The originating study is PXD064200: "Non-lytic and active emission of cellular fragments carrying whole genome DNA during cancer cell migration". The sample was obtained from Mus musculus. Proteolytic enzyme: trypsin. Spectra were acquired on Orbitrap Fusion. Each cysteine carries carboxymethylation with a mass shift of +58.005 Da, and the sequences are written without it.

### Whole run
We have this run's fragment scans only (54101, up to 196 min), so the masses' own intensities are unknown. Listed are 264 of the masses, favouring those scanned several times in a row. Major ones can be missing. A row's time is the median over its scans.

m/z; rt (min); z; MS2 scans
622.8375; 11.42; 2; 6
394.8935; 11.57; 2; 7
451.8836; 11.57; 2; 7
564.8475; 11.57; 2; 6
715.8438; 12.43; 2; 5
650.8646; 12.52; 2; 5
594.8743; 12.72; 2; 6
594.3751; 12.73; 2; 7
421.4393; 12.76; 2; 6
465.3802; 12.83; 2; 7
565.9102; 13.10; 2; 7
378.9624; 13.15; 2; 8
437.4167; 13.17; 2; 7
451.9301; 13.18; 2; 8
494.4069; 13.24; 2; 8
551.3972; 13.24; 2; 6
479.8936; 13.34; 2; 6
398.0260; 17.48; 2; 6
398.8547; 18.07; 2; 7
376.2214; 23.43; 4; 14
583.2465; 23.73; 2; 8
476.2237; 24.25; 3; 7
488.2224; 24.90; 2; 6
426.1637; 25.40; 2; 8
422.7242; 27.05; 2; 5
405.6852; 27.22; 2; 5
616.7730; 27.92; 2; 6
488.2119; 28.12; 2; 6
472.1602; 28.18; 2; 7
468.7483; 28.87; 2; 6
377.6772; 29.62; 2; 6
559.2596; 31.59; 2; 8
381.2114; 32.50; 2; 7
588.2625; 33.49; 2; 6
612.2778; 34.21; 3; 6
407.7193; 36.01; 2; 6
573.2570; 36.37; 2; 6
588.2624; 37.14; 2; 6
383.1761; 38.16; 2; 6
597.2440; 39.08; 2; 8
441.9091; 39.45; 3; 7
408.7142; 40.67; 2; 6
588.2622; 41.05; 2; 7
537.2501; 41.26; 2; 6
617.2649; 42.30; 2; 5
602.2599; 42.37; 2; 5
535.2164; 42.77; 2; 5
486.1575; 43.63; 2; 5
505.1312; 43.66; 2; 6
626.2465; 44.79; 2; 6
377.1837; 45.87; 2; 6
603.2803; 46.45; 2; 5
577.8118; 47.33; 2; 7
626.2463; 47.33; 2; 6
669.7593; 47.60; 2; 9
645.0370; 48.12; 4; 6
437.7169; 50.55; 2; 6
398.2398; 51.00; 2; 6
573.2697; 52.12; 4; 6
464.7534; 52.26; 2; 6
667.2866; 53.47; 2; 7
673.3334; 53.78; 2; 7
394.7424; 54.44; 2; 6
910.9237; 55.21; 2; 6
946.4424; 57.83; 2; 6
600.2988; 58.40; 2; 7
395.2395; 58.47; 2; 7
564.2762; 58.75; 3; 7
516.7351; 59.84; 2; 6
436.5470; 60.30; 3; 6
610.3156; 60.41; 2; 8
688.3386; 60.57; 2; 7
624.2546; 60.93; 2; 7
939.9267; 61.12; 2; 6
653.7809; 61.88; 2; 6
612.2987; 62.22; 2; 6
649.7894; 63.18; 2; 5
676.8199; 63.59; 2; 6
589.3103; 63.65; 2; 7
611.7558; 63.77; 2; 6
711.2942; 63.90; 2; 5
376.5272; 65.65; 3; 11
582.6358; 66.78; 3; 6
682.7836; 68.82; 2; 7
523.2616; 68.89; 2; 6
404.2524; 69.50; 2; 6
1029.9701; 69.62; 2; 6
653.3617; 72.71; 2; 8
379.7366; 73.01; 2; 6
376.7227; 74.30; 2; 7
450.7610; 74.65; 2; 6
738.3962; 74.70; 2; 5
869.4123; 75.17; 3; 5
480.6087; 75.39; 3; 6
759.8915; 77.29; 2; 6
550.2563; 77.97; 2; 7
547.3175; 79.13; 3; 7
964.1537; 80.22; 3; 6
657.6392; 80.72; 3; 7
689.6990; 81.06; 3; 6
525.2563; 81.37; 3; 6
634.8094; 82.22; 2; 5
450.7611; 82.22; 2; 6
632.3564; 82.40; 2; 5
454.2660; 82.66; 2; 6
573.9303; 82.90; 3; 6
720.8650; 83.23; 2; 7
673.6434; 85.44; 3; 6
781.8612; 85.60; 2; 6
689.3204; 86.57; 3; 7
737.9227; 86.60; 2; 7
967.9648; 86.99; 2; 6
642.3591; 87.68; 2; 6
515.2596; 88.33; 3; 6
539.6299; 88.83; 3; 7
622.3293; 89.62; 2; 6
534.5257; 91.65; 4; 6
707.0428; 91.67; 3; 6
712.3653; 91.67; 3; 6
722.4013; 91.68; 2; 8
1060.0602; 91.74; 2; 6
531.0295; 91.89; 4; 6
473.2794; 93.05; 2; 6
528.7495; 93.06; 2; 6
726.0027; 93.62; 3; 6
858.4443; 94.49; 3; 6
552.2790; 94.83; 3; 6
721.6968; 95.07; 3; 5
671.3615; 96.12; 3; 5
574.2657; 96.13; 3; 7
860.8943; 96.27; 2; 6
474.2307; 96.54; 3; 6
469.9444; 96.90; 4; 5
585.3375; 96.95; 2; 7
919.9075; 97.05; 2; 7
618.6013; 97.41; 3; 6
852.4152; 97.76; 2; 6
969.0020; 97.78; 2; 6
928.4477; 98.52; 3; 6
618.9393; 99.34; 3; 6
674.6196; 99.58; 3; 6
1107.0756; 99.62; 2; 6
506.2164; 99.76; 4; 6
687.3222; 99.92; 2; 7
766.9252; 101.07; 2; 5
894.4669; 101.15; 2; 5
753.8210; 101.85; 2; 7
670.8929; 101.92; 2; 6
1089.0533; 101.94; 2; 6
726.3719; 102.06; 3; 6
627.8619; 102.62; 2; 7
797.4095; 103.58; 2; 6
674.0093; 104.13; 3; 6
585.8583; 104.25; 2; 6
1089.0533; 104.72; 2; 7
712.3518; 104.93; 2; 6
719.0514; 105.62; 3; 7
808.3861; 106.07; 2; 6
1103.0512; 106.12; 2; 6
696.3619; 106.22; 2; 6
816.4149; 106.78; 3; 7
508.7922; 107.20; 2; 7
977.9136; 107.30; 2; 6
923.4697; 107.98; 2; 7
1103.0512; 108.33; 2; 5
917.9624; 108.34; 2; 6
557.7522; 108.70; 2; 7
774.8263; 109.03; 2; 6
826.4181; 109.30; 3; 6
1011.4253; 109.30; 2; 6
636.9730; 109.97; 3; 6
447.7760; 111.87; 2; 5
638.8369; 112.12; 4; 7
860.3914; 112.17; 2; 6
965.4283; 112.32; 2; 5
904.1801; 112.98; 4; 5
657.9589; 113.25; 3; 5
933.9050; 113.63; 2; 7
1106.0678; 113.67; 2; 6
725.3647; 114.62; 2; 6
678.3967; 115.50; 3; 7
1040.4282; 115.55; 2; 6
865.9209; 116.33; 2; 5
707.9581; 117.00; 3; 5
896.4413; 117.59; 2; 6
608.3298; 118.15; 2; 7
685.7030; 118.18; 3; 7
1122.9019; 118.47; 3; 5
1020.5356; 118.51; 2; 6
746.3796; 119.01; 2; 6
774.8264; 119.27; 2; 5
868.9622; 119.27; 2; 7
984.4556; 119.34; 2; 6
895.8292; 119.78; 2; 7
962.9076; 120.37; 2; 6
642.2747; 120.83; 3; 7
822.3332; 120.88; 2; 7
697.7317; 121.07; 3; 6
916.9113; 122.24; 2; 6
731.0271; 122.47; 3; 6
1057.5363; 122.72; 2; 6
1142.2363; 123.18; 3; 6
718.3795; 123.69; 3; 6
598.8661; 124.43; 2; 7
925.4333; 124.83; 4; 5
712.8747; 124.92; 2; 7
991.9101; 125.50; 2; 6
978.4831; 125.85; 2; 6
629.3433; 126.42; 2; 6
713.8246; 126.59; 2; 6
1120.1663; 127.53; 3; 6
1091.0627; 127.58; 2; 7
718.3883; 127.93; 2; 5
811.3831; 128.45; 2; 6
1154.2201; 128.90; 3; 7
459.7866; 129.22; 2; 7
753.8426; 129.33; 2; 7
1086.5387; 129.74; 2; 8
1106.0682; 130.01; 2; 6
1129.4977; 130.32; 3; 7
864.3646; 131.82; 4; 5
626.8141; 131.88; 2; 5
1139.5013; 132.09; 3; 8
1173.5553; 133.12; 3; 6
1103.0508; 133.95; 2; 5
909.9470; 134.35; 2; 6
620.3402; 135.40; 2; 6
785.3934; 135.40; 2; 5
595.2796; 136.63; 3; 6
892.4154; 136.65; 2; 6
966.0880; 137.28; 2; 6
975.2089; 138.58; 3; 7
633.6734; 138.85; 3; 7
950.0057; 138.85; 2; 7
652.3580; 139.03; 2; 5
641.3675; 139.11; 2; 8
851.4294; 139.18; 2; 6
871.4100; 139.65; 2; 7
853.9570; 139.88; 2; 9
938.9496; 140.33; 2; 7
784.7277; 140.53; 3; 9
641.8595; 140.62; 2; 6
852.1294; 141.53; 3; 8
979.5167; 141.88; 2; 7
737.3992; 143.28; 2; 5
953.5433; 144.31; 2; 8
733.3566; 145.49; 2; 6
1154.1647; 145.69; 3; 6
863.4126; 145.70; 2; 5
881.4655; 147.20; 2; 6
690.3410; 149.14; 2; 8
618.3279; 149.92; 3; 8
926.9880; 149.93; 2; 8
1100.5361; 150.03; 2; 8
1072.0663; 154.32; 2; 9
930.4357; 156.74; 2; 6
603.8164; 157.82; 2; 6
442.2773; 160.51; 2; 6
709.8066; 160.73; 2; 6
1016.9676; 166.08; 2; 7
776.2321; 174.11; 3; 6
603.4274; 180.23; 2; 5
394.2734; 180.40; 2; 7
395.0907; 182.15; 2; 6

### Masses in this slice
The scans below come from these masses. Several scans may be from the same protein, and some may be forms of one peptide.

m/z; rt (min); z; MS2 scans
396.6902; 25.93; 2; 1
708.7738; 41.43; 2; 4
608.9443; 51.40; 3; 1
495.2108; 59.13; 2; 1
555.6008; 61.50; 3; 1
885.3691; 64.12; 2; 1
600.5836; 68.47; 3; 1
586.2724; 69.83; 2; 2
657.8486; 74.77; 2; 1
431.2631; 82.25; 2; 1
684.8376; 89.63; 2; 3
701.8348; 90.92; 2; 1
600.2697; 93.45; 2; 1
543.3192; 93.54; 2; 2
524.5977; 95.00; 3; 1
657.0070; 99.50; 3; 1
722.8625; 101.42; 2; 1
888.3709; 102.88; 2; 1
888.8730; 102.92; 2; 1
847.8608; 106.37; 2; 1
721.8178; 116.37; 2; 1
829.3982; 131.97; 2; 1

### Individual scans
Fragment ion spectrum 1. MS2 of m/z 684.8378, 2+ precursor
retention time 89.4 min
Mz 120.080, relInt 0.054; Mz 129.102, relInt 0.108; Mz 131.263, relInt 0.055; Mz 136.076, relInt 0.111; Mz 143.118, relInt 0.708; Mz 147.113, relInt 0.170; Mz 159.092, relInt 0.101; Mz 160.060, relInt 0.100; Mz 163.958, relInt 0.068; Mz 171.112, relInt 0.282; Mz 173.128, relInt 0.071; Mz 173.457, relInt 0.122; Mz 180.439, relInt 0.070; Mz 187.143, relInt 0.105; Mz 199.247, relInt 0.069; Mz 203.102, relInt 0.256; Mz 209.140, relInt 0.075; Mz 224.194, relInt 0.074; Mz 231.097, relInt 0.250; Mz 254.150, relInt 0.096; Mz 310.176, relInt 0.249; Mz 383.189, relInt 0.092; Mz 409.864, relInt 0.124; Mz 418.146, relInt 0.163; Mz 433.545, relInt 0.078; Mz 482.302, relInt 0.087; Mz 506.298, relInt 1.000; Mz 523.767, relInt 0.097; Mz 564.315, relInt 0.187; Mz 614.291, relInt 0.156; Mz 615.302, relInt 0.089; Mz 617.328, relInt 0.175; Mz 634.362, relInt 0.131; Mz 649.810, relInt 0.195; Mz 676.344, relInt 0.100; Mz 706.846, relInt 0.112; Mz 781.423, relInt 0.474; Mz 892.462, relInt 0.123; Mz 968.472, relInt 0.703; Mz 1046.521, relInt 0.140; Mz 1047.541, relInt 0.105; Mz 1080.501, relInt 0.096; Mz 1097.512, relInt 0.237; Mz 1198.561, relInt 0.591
Candidates: no reliable match

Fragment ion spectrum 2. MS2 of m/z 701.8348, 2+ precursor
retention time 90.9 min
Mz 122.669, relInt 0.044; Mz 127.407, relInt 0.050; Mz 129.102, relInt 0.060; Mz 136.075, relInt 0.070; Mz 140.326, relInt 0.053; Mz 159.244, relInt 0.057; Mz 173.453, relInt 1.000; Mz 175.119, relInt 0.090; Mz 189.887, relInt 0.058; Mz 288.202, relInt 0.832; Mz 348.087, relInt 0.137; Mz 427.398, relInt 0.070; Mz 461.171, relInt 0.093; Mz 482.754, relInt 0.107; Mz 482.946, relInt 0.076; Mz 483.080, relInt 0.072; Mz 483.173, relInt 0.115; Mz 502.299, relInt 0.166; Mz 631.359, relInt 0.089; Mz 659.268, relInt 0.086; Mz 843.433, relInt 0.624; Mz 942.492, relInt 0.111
Candidates:
#1 GCEIVPDVNVSGR (prob. 90%)
Protein: Fermitin family homolog 1 (Fermt1, P59113)
Peaks accounted for: {"y1": 175.12, "b3": 348.09, "b4": 461.17, "y6": 631.36, "y8": 843.43, "y9": 942.49}

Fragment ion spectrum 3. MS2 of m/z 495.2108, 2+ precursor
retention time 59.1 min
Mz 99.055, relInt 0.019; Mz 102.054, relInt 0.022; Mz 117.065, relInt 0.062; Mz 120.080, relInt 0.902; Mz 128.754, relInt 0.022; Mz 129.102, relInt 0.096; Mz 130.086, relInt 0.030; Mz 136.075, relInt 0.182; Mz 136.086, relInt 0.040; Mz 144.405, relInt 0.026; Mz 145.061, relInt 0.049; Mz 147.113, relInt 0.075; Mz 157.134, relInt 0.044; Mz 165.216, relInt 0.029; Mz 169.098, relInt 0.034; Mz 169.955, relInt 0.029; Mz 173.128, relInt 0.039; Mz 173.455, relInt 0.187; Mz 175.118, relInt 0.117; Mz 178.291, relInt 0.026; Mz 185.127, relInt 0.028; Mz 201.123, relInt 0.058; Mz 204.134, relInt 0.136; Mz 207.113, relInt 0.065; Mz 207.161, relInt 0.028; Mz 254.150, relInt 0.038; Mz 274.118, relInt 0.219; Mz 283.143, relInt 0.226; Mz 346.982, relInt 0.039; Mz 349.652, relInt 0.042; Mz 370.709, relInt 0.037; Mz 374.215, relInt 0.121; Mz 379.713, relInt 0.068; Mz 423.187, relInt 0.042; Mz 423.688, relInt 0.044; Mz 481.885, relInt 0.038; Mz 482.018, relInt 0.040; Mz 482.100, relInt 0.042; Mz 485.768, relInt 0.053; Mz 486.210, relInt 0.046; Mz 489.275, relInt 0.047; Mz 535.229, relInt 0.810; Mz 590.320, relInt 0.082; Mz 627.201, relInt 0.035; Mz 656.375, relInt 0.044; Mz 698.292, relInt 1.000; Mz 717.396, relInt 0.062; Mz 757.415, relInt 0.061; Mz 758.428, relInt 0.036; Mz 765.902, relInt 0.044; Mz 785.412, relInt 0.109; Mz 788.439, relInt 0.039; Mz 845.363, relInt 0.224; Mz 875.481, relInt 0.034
Candidates:
#1 GSFYCQAR (prob. 98%)
Protein: Fibulin-2 (Fbln2, P37889)
Peaks accounted for: {"a2": 117.07, "immonium F": 120.08, "immonium Y": 136.08, "b2": 145.06, "y1": 175.12, "b3-H2O": 274.12, "y5^2": 349.65, "y3": 374.22, "y6^2": 423.19, "y6^2 iso1": 423.69, "precursor-H2O^2": 486.21, "y4": 535.23, "y5": 698.29, "y6": 845.36}

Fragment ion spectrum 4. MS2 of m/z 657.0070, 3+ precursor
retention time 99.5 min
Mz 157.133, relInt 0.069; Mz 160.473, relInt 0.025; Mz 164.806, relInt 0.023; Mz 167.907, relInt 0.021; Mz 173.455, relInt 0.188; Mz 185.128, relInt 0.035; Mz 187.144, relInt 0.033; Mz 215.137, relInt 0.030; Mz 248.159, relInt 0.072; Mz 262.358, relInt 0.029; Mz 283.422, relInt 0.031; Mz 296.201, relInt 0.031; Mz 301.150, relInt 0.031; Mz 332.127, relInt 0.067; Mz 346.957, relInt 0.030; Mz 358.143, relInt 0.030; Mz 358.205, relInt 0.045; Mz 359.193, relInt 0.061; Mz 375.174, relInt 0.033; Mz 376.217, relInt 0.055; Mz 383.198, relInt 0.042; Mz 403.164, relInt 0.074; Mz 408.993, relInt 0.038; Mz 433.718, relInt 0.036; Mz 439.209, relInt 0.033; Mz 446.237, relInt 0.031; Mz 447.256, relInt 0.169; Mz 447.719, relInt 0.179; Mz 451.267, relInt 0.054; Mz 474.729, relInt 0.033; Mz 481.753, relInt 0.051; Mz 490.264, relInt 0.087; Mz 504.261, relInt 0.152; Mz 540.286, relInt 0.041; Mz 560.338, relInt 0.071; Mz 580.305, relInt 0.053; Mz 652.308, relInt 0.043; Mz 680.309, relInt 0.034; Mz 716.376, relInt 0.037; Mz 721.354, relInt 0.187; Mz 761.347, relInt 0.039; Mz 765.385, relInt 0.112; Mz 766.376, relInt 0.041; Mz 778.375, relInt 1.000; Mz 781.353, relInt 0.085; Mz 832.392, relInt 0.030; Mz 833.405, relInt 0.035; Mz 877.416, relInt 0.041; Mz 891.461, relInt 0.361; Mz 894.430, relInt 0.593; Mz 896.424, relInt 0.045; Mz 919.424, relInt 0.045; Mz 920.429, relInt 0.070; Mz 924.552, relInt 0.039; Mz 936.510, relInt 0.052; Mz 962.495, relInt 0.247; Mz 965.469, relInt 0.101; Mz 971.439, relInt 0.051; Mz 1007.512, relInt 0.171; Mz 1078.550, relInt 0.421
Candidates:
#1 LTVHEGQELALGCLAQTK (prob. 99%)
Protein: Immunoglobulin superfamily member 8 (Igsf8, Q8R366)
Peaks accounted for: {"internal LA-CO": 157.13, "internal LA": 185.13, "a2": 187.14, "b2": 215.14, "y2": 248.16, "b3-H2O": 296.20, "internal AQT": 301.15, "internal LGC": 332.13, "y3-H2O": 358.21, "y3-NH3": 359.19, "y3": 376.22, "b7^2": 383.20, "internal ALGC": 403.16, "b8-NH3^2": 439.21, "y8^2": 446.24, "y4": 447.26, "b8^2": 447.72, "b4": 451.27, "y9^2": 481.75, "b9^2": 504.26, "y5": 560.34, "b5": 580.31, "y6": 721.35, "y7-NH3": 761.35, "b7": 765.39, "y7": 778.38, "y8": 891.46, "b8": 894.43, "y9": 962.50, "b9": 1007.51, "b10": 1078.55}

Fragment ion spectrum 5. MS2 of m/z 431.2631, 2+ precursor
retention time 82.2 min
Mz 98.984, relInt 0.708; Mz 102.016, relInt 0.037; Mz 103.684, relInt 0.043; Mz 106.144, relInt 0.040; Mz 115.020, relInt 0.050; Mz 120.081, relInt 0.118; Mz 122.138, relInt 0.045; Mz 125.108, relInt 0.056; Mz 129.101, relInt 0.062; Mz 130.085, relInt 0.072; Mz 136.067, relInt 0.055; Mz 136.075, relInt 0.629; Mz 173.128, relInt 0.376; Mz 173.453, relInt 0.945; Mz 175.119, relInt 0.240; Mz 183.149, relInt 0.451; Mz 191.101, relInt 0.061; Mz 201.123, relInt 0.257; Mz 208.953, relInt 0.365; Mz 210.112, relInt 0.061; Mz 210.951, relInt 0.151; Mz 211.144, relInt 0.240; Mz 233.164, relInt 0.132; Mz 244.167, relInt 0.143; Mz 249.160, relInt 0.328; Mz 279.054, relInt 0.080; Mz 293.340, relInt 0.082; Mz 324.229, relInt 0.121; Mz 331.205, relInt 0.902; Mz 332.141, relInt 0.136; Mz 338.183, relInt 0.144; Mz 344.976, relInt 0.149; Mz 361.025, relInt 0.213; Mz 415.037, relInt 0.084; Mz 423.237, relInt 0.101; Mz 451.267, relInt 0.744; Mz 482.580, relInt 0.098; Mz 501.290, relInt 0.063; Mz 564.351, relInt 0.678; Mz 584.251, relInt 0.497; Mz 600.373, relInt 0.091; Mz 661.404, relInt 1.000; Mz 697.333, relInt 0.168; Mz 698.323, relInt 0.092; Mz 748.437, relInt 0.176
Candidates:
#1 LSPLLYR (prob. 99%)
Protein: Immunoglobulin superfamily member 3 (Igsf3, Q6ZQA6)
Peaks accounted for: {"immonium Y": 136.08, "a2": 173.13, "y1": 175.12, "internal PL-CO": 183.15, "b2": 201.12, "internal PL": 211.14, "internal PLL": 324.23, "y5^2": 331.21, "y2": 338.18, "y3": 451.27, "y4": 564.35, "y5": 661.40, "y6": 748.44}

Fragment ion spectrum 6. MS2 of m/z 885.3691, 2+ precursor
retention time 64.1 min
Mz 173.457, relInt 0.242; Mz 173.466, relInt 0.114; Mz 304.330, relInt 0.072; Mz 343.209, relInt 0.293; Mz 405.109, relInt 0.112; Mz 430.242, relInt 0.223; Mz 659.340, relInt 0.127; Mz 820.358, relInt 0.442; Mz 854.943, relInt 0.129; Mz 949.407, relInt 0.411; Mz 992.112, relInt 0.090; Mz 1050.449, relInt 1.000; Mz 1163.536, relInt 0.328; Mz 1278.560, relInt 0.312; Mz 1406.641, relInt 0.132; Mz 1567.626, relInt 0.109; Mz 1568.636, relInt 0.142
Candidates:
#1 TTCQDITECQTSPAR (prob. 99%)
Protein: Fibulin-2 (Fbln2, P37889)
Peaks accounted for: {"y3": 343.21, "internal CQD": 405.11, "y4": 430.24, "y6": 659.34, "y7": 820.36, "y8": 949.41, "y9": 1050.45, "y10": 1163.54, "y11": 1278.56, "y12": 1406.64, "y13": 1567.63, "y13 iso1": 1568.64}

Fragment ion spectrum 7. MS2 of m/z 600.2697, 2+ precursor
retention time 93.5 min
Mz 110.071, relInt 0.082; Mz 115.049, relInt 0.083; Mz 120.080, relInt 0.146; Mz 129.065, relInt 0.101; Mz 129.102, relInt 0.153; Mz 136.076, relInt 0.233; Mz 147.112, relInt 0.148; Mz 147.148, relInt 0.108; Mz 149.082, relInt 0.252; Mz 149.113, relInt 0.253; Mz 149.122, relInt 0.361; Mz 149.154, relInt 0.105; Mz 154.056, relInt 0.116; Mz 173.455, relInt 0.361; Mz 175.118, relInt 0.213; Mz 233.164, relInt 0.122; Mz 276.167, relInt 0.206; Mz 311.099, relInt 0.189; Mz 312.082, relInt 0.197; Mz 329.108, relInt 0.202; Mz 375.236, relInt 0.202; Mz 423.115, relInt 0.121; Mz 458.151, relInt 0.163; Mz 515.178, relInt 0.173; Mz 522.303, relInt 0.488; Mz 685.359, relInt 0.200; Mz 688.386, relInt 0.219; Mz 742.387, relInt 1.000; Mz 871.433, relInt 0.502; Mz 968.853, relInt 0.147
Candidates:
#1 [Formyl]-GNEEGYFVTR (prob. 90%)
Protein: Fibulin-2 (Fbln2, P37889)
Peaks accounted for: {"immonium F": 120.08, "immonium Y": 136.08, "y1": 175.12, "y2": 276.17, "b3-H2O": 311.10, "b3-NH3": 312.08, "b3": 329.11, "y3": 375.24, "b4": 458.15, "b5": 515.18, "y4": 522.30, "y5": 685.36, "y6": 742.39, "y7": 871.43}

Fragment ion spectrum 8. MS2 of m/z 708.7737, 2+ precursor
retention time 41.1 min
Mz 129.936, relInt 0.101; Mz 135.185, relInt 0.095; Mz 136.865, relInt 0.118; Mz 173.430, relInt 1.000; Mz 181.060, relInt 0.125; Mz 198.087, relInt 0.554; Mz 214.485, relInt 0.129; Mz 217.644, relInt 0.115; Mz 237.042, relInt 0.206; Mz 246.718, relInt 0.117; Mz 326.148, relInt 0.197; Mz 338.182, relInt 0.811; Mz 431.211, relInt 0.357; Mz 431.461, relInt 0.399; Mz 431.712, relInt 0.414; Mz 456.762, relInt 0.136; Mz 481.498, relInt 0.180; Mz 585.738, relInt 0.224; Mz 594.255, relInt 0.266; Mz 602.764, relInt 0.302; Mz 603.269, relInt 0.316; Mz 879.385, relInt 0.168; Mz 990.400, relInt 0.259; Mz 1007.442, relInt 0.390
Candidates: unknown

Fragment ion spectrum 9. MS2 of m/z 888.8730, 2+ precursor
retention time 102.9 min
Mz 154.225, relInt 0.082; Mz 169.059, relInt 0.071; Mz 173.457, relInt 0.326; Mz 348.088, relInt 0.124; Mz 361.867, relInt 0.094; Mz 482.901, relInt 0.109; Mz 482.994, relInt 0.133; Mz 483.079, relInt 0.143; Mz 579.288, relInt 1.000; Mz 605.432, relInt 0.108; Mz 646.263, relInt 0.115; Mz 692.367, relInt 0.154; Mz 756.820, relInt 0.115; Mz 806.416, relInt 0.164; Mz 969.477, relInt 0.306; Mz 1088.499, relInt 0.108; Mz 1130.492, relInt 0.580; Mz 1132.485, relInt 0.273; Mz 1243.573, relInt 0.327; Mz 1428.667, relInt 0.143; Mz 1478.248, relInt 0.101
Candidates:
#1 CGEGQLCYNLPGSYR picked at isotope +1 (prob. 99%)
Protein: Fibulin-2 (Fbln2, P37889)
Peaks accounted for: {"b3": 348.09, "y5": 579.29, "y6": 692.37, "y7": 806.42, "y8": 969.48, "y9": 1130.49, "y10": 1243.57, "y12": 1428.67}

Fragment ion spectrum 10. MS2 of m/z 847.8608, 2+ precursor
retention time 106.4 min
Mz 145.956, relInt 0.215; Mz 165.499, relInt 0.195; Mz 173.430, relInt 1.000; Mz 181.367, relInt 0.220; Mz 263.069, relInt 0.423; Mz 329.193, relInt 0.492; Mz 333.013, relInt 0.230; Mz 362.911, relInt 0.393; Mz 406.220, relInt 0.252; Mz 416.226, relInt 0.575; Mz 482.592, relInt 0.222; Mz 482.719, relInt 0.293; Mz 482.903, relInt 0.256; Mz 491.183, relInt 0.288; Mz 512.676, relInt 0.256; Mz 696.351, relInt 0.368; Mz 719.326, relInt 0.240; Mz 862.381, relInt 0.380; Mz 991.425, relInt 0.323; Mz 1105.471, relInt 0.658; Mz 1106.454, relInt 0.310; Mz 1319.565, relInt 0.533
Candidates:
#1 TCIDVNECWVSPGR (prob. 99%)
Protein: Fibulin-2 (Fbln2, P37889)
Peaks accounted for: {"b2": 263.07, "y3": 329.19, "y4": 416.23, "b4": 491.18, "y7": 862.38, "y8": 991.43, "y9": 1105.47, "y11": 1319.57}

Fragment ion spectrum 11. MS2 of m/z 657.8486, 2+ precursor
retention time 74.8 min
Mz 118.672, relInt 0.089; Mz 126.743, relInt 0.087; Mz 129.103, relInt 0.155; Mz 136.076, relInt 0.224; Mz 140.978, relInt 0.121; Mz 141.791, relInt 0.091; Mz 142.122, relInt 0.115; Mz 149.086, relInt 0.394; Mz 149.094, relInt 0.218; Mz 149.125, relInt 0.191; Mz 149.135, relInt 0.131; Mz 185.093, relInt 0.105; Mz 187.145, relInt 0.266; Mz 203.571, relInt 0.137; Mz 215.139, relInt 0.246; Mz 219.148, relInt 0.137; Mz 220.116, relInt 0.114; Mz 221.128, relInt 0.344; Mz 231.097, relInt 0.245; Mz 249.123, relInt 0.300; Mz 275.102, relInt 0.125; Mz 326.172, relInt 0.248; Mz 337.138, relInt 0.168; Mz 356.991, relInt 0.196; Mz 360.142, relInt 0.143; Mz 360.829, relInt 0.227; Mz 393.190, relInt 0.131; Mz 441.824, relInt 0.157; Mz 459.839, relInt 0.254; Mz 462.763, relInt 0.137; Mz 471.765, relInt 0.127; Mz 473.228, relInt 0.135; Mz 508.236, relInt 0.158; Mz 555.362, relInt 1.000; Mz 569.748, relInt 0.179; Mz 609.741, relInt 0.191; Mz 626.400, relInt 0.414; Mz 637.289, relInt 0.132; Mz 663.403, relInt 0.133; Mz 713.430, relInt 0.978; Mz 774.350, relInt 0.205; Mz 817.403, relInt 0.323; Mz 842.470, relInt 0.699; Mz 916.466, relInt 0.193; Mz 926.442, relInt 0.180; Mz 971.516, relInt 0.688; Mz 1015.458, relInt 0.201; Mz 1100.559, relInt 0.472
Candidates:
#1 LTEEESAPIGIR (prob. 99%)
Protein: Immunoglobulin superfamily member 3 (Igsf3, Q6ZQA6)
Peaks accounted for: {"a2": 187.15, "b2": 215.14, "internal TE": 231.10, "b3-H2O": 326.17, "internal TEE": 360.14, "b4": 473.23, "y5": 555.36, "y6": 626.40, "y7": 713.43, "y8": 842.47, "y9": 971.52, "y10": 1100.56}

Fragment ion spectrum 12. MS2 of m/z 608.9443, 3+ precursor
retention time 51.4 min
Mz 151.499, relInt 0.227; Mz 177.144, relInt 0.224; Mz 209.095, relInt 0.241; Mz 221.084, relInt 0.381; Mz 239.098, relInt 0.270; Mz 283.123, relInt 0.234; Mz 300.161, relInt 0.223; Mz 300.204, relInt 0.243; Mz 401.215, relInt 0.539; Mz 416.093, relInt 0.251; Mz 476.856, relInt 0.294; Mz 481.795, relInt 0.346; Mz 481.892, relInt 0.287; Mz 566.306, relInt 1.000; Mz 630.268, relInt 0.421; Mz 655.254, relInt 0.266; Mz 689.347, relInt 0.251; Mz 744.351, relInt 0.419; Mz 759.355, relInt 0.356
Candidates:
#1 SRPPQPCQEDEVPER (prob. 60%)
Protein: Phospholipid phosphatase 2 (Plpp2, Q9DAX2), if the peptide is right
Peaks accounted for: {"y3": 401.22, "b5": 566.31, "y10^2": 630.27, "y6": 744.35}

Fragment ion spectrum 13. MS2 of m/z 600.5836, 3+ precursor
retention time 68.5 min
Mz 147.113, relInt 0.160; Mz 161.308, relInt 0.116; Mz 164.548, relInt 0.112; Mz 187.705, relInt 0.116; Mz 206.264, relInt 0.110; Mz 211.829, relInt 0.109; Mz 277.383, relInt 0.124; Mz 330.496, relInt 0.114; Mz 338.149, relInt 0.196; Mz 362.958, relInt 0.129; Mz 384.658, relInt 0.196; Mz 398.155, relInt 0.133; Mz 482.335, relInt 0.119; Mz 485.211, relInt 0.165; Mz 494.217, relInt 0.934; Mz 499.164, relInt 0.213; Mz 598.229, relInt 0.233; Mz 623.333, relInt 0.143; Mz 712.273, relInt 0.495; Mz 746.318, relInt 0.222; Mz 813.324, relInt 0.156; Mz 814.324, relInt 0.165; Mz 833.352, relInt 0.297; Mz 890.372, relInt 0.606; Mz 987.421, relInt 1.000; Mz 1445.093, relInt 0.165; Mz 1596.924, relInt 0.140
Candidates:
#1 AEHCVNTPGSFQCYK (prob. 99%)
Protein: Fibulin-2 (Fbln2, P37889)
Peaks accounted for: {"y1": 147.11, "b3": 338.15, "b7-H2O^2": 398.16, "y8-H2O^2": 485.21, "y8^2": 494.22, "b4": 499.16, "b5": 598.23, "b6": 712.27, "y5": 746.32, "b7": 813.32, "y6": 833.35, "y7": 890.37, "y8": 987.42}

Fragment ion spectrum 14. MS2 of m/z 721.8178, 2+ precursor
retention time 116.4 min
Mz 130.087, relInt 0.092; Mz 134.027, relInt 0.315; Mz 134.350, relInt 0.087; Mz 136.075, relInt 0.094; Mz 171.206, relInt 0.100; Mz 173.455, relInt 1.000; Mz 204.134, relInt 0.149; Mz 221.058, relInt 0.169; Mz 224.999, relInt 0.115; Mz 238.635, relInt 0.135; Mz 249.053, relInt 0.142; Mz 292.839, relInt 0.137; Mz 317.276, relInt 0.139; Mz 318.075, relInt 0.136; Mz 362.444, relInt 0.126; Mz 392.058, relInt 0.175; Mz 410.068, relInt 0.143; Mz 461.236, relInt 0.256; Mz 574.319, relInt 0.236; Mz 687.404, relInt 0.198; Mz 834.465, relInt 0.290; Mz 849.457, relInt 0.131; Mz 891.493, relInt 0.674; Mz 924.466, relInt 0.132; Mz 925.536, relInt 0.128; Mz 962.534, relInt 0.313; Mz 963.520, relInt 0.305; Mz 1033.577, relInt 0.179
Candidates:
#1 CSCAAGFLLAADGK (prob. 99%)
Protein: Fibulin-2 (Fbln2, P37889)
Peaks accounted for: {"y1-NH3": 130.09, "a1": 134.03, "y2": 204.13, "a2": 221.06, "b2": 249.05, "b3-H2O": 392.06, "b3": 410.07, "y5": 461.24, "y6": 574.32, "y7": 687.40, "y8": 834.47, "y9": 891.49, "y10": 962.53, "y11": 1033.58}

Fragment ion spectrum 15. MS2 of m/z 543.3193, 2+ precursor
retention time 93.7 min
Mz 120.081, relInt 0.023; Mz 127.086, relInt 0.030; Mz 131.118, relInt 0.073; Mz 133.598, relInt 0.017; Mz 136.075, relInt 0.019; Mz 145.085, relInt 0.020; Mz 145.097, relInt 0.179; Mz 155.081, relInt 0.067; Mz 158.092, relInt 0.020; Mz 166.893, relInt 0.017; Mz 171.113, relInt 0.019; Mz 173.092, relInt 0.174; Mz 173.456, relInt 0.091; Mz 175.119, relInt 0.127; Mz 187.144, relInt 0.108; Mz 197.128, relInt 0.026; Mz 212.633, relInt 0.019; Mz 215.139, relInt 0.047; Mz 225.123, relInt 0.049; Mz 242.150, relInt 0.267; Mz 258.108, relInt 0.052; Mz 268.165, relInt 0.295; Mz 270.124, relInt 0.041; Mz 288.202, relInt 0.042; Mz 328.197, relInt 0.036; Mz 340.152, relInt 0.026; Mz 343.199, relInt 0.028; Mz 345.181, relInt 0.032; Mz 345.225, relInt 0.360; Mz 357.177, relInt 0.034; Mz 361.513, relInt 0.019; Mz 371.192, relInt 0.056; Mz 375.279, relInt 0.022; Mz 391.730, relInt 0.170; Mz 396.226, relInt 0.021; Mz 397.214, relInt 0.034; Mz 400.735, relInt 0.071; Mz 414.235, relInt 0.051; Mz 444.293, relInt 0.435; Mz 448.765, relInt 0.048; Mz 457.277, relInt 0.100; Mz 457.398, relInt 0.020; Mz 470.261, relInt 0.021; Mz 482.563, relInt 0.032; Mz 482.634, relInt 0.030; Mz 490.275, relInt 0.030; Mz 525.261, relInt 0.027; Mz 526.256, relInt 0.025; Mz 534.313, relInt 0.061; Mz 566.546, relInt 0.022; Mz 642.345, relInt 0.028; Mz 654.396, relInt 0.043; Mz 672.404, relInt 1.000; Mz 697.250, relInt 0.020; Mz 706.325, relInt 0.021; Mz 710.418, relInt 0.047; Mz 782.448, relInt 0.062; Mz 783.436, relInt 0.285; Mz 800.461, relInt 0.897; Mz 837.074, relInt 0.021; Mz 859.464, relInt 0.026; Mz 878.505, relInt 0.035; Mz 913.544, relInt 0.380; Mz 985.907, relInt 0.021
Candidates:
#1 ATLQEVVGLR (prob. 99%)
Protein: Immunoglobulin superfamily member 8 (Igsf8, Q8R366)
Peaks accounted for: {"a2": 145.10, "b2-H2O": 155.08, "y1-NH3": 158.09, "internal GL": 171.11, "b2": 173.09, "y1": 175.12, "internal TL-CO": 187.14, "internal TL-H2O": 197.13, "internal TL": 215.14, "internal LQ": 242.15, "internal QE": 258.11, "b3-H2O": 268.17, "y2": 288.20, "y3-NH3": 328.20, "internal TLQ": 343.20, "y3": 345.23, "internal QEV": 357.18, "internal LQE": 371.19, "y7-H2O^2": 391.73, "b4-H2O": 396.23, "y7^2": 400.74, "b4": 414.24, "y4": 444.29, "y8-NH3^2": 448.77, "y8^2": 457.28, "internal LQEV": 470.26, "b5-H2O": 525.26, "b5-NH3": 526.26, "precursor-H2O^2": 534.31, "b6": 642.35, "y6-H2O": 654.40, "y6": 672.40, "y7-H2O": 782.45, "y7-NH3": 783.44, "y7": 800.46, "y8": 913.54}

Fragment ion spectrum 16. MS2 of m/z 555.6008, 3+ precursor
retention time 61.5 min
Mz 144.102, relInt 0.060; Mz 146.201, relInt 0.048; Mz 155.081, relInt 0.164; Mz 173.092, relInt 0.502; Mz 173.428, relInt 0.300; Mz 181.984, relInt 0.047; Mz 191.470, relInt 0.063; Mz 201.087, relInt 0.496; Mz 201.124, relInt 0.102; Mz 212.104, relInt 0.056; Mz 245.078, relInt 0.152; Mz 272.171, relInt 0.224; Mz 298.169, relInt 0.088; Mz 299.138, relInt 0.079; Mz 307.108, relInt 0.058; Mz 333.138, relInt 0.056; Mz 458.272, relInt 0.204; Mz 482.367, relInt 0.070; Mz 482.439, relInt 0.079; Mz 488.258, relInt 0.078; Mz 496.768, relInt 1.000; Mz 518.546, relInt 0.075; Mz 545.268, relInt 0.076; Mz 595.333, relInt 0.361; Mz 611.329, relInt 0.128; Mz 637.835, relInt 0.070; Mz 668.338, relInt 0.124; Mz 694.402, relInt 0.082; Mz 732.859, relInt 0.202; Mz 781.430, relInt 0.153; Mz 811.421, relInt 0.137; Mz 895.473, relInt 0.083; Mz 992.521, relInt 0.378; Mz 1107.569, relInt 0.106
Candidates:
#1 AEEDIDPNSVHSVPR (prob. 99%)
Protein: Fibulin-2 (Fbln2, P37889)
Peaks accounted for: {"a2": 173.09, "b2": 201.09, "internal PN": 212.10, "internal ED": 245.08, "y2": 272.17, "y5^2": 298.17, "internal PNS": 299.14, "y4": 458.27, "y9-NH3^2": 488.26, "y9^2": 496.77, "y10-H2O^2": 545.27, "y5": 595.33, "y12^2": 668.34, "y6": 694.40, "y13^2": 732.86, "y7": 781.43, "y8": 895.47, "y9": 992.52, "y10": 1107.57}

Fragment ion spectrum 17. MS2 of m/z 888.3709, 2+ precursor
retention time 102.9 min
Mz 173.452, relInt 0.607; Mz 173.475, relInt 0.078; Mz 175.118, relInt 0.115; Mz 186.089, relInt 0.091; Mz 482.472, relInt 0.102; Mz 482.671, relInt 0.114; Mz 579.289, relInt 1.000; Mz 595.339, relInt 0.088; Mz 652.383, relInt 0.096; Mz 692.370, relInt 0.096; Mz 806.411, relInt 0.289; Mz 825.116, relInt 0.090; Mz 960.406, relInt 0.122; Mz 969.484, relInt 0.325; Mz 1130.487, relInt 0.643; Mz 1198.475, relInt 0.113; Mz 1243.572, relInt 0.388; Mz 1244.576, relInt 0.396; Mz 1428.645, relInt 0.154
Candidates:
#1 CGEGQLCYNLPGSYR (prob. 99%)
Protein: Fibulin-2 (Fbln2, P37889)
Peaks accounted for: {"y1": 175.12, "y5": 579.29, "y6": 692.37, "y7": 806.41, "y9": 1130.49, "y10": 1243.57, "y10 iso1": 1244.58, "y12": 1428.65}

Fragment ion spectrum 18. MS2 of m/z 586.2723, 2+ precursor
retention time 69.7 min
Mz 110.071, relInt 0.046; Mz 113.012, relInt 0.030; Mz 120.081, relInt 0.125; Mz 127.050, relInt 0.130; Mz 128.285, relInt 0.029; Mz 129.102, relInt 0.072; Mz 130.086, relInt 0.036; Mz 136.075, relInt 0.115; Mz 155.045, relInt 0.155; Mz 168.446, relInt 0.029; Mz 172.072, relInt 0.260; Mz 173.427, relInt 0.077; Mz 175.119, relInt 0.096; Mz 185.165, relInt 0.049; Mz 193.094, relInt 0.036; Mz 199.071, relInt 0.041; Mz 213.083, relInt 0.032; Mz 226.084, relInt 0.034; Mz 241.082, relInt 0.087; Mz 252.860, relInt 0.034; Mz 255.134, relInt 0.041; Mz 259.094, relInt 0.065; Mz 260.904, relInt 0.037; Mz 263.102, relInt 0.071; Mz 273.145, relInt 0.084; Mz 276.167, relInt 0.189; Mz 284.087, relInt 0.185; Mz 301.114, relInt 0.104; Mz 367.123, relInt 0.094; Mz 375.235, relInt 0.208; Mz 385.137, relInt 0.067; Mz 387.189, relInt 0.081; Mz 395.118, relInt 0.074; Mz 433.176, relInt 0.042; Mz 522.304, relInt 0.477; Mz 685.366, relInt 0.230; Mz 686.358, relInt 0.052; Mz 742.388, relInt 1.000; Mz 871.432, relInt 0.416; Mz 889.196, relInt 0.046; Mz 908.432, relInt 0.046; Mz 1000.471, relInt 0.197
Relative to scan 7, the neutral mass is about 27.99 Da lighter. The peaks in common include that scan's y1, y2, y3, y4, y5, y6 and y7. Shifted by that mass: that scan's b3 to 301.11.
Candidates:
#1 GNEEGYFVTR (prob. 99%)
Protein: Fibulin-2 (Fbln2, P37889)
Peaks accounted for: {"immonium F": 120.08, "immonium Y": 136.08, "b2-NH3": 155.05, "b2": 172.07, "y1": 175.12, "internal EE-H2O": 241.08, "internal EE": 259.09, "y2": 276.17, "b3-NH3": 284.09, "b3": 301.11, "y3": 375.24, "y4": 522.30, "y5": 685.37, "y6": 742.39, "y7": 871.43, "y8": 1000.47}

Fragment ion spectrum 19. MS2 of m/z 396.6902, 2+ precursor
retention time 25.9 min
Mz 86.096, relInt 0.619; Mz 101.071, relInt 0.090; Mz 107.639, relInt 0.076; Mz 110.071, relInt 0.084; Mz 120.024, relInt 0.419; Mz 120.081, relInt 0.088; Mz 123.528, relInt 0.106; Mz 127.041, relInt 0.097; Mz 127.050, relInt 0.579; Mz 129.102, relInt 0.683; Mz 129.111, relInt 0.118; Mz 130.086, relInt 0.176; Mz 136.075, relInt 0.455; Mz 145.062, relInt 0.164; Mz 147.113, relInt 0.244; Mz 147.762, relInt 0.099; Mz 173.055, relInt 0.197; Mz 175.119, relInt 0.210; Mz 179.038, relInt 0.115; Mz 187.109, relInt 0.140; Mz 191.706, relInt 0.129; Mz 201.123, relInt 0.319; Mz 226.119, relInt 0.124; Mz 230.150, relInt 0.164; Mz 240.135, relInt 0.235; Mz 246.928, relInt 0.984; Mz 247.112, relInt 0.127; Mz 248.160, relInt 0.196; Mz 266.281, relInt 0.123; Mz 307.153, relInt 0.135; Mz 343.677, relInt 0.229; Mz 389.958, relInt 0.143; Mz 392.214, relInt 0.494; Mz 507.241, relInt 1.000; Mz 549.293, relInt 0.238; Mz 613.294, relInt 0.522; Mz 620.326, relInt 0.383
Candidates:
#1 GDLDGSTK (prob. 98%)
Protein: Fibulin-2 (Fbln2, P37889)
Peaks accounted for: {"immonium L/I": 86.10, "y1-H2O": 129.10, "y1-NH3": 130.09, "a2": 145.06, "y1": 147.11, "b2": 173.06, "y2-H2O": 230.15, "y2": 248.16, "y4": 392.21, "y5": 507.24, "y6": 620.33}

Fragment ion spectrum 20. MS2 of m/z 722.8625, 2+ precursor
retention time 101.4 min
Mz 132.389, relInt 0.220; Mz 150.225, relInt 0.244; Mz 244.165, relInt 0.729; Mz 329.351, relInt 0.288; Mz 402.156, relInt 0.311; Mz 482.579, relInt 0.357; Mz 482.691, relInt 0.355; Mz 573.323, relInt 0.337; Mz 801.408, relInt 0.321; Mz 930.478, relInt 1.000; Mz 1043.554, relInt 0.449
Candidates:
#1 ADNTLEDITDIPK (prob. 90%)
Protein: Fermitin family homolog 1 (Fermt1, P59113)
Peaks accounted for: {"y2": 244.17, "b4": 402.16, "y5": 573.32, "y8": 930.48, "y9": 1043.55}

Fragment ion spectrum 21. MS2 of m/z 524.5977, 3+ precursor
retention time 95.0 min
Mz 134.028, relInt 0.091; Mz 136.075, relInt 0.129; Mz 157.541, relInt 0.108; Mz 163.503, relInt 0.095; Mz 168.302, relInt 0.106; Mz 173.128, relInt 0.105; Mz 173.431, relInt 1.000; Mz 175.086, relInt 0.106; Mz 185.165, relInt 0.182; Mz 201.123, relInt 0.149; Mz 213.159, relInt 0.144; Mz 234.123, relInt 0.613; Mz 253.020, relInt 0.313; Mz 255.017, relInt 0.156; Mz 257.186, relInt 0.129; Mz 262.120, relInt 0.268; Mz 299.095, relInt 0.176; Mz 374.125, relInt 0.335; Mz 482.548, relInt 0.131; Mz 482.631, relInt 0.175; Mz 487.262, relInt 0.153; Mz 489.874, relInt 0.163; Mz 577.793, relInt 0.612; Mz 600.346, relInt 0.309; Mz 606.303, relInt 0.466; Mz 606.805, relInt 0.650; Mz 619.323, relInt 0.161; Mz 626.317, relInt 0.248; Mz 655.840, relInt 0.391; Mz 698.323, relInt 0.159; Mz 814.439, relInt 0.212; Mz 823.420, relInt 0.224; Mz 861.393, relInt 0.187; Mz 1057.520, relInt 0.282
Candidates:
#1 NFVGPPHFQVICR (prob. 90%)
Protein: Cytoplasmic FMR1-interacting protein 1 (Cyfip1, Q7TMB8)
Peaks accounted for: {"a2": 234.12, "b2": 262.12, "y9^2": 577.79, "y10^2": 606.30, "y10^2 iso1": 606.81, "y11^2": 655.84, "y6": 823.42, "y8": 1057.52}

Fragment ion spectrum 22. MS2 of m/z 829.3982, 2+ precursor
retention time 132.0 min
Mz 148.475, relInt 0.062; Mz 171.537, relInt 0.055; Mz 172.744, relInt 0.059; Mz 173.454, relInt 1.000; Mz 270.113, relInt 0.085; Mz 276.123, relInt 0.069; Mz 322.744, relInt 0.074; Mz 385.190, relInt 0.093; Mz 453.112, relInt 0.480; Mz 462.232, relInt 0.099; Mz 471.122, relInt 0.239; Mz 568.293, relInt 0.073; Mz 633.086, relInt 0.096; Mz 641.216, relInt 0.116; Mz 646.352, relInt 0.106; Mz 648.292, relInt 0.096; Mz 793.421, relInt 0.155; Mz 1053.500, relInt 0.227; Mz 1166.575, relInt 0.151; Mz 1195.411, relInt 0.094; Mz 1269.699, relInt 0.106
Candidates:
#1 TGEGFLCVFAINNSK (prob. 90%)
Protein: GTPase NRas (Nras, P08556)
Peaks accounted for: {"b3-H2O": 270.11, "y4": 462.23, "y6": 646.35, "y7": 793.42, "y9": 1053.50, "y10": 1166.58}

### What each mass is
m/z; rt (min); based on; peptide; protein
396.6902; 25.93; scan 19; GDLDGSTK; Fbln2
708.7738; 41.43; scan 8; unknown; -
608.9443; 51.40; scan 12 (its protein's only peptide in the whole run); SRPPQPCQEDEVPER (uncertain); Plpp2, if the peptide is right (rests on one peptide)
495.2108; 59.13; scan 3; GSFYCQAR; Fbln2
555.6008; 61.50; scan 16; AEEDIDPNSVHSVPR; Fbln2
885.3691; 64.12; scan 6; TTCQDITECQTSPAR; Fbln2
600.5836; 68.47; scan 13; AEHCVNTPGSFQCYK; Fbln2
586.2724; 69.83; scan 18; GNEEGYFVTR; Fbln2
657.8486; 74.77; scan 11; LTEEESAPIGIR; Igsf3
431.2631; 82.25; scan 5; LSPLLYR; Igsf3
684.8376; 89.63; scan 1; unknown; -
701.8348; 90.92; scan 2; GCEIVPDVNVSGR; Fermt1
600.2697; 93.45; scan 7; [Formyl]-GNEEGYFVTR; Fbln2
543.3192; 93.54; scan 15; ATLQEVVGLR; Igsf8
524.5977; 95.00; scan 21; NFVGPPHFQVICR; Cyfip1
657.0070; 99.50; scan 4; LTVHEGQELALGCLAQTK; Igsf8
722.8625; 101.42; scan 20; ADNTLEDITDIPK; Fermt1
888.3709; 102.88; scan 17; CGEGQLCYNLPGSYR; Fbln2
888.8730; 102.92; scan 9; CGEGQLCYNLPGSYR picked at isotope +1; Fbln2
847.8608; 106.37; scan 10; TCIDVNECWVSPGR; Fbln2
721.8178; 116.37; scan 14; CSCAAGFLLAADGK; Fbln2
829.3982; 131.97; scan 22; TGEGFLCVFAINNSK; Nras

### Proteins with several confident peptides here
- Scans 2 and 20: 2 peptides of Fermitin family homolog 1 (Fermt1, P59113). These scans cover residues 359-371 and 422-434 of its 677 residues.
- Scans 3, 6, 7, 9, 10, 13, 14, 16, 17, 18 and 19: 9 peptides of Fibulin-2 (Fbln2, P37889). These scans cover residues 407-429, 770-784, 823-830, 906-920, 935-948, 963-976, 1108-1122 and 1161-1170 of its 1221 residues.
- Scans 4 and 15: 2 peptides of Immunoglobulin superfamily member 8 (Igsf8, Q8R366). These scans cover residues 172-189 and 212-221 of its 611 residues.
- Scans 5 and 11: 2 peptides of Immunoglobulin superfamily member 3 (Igsf3, Q6ZQA6). These scans cover residues 1058-1064 and 1096-1107 of its 1194 residues.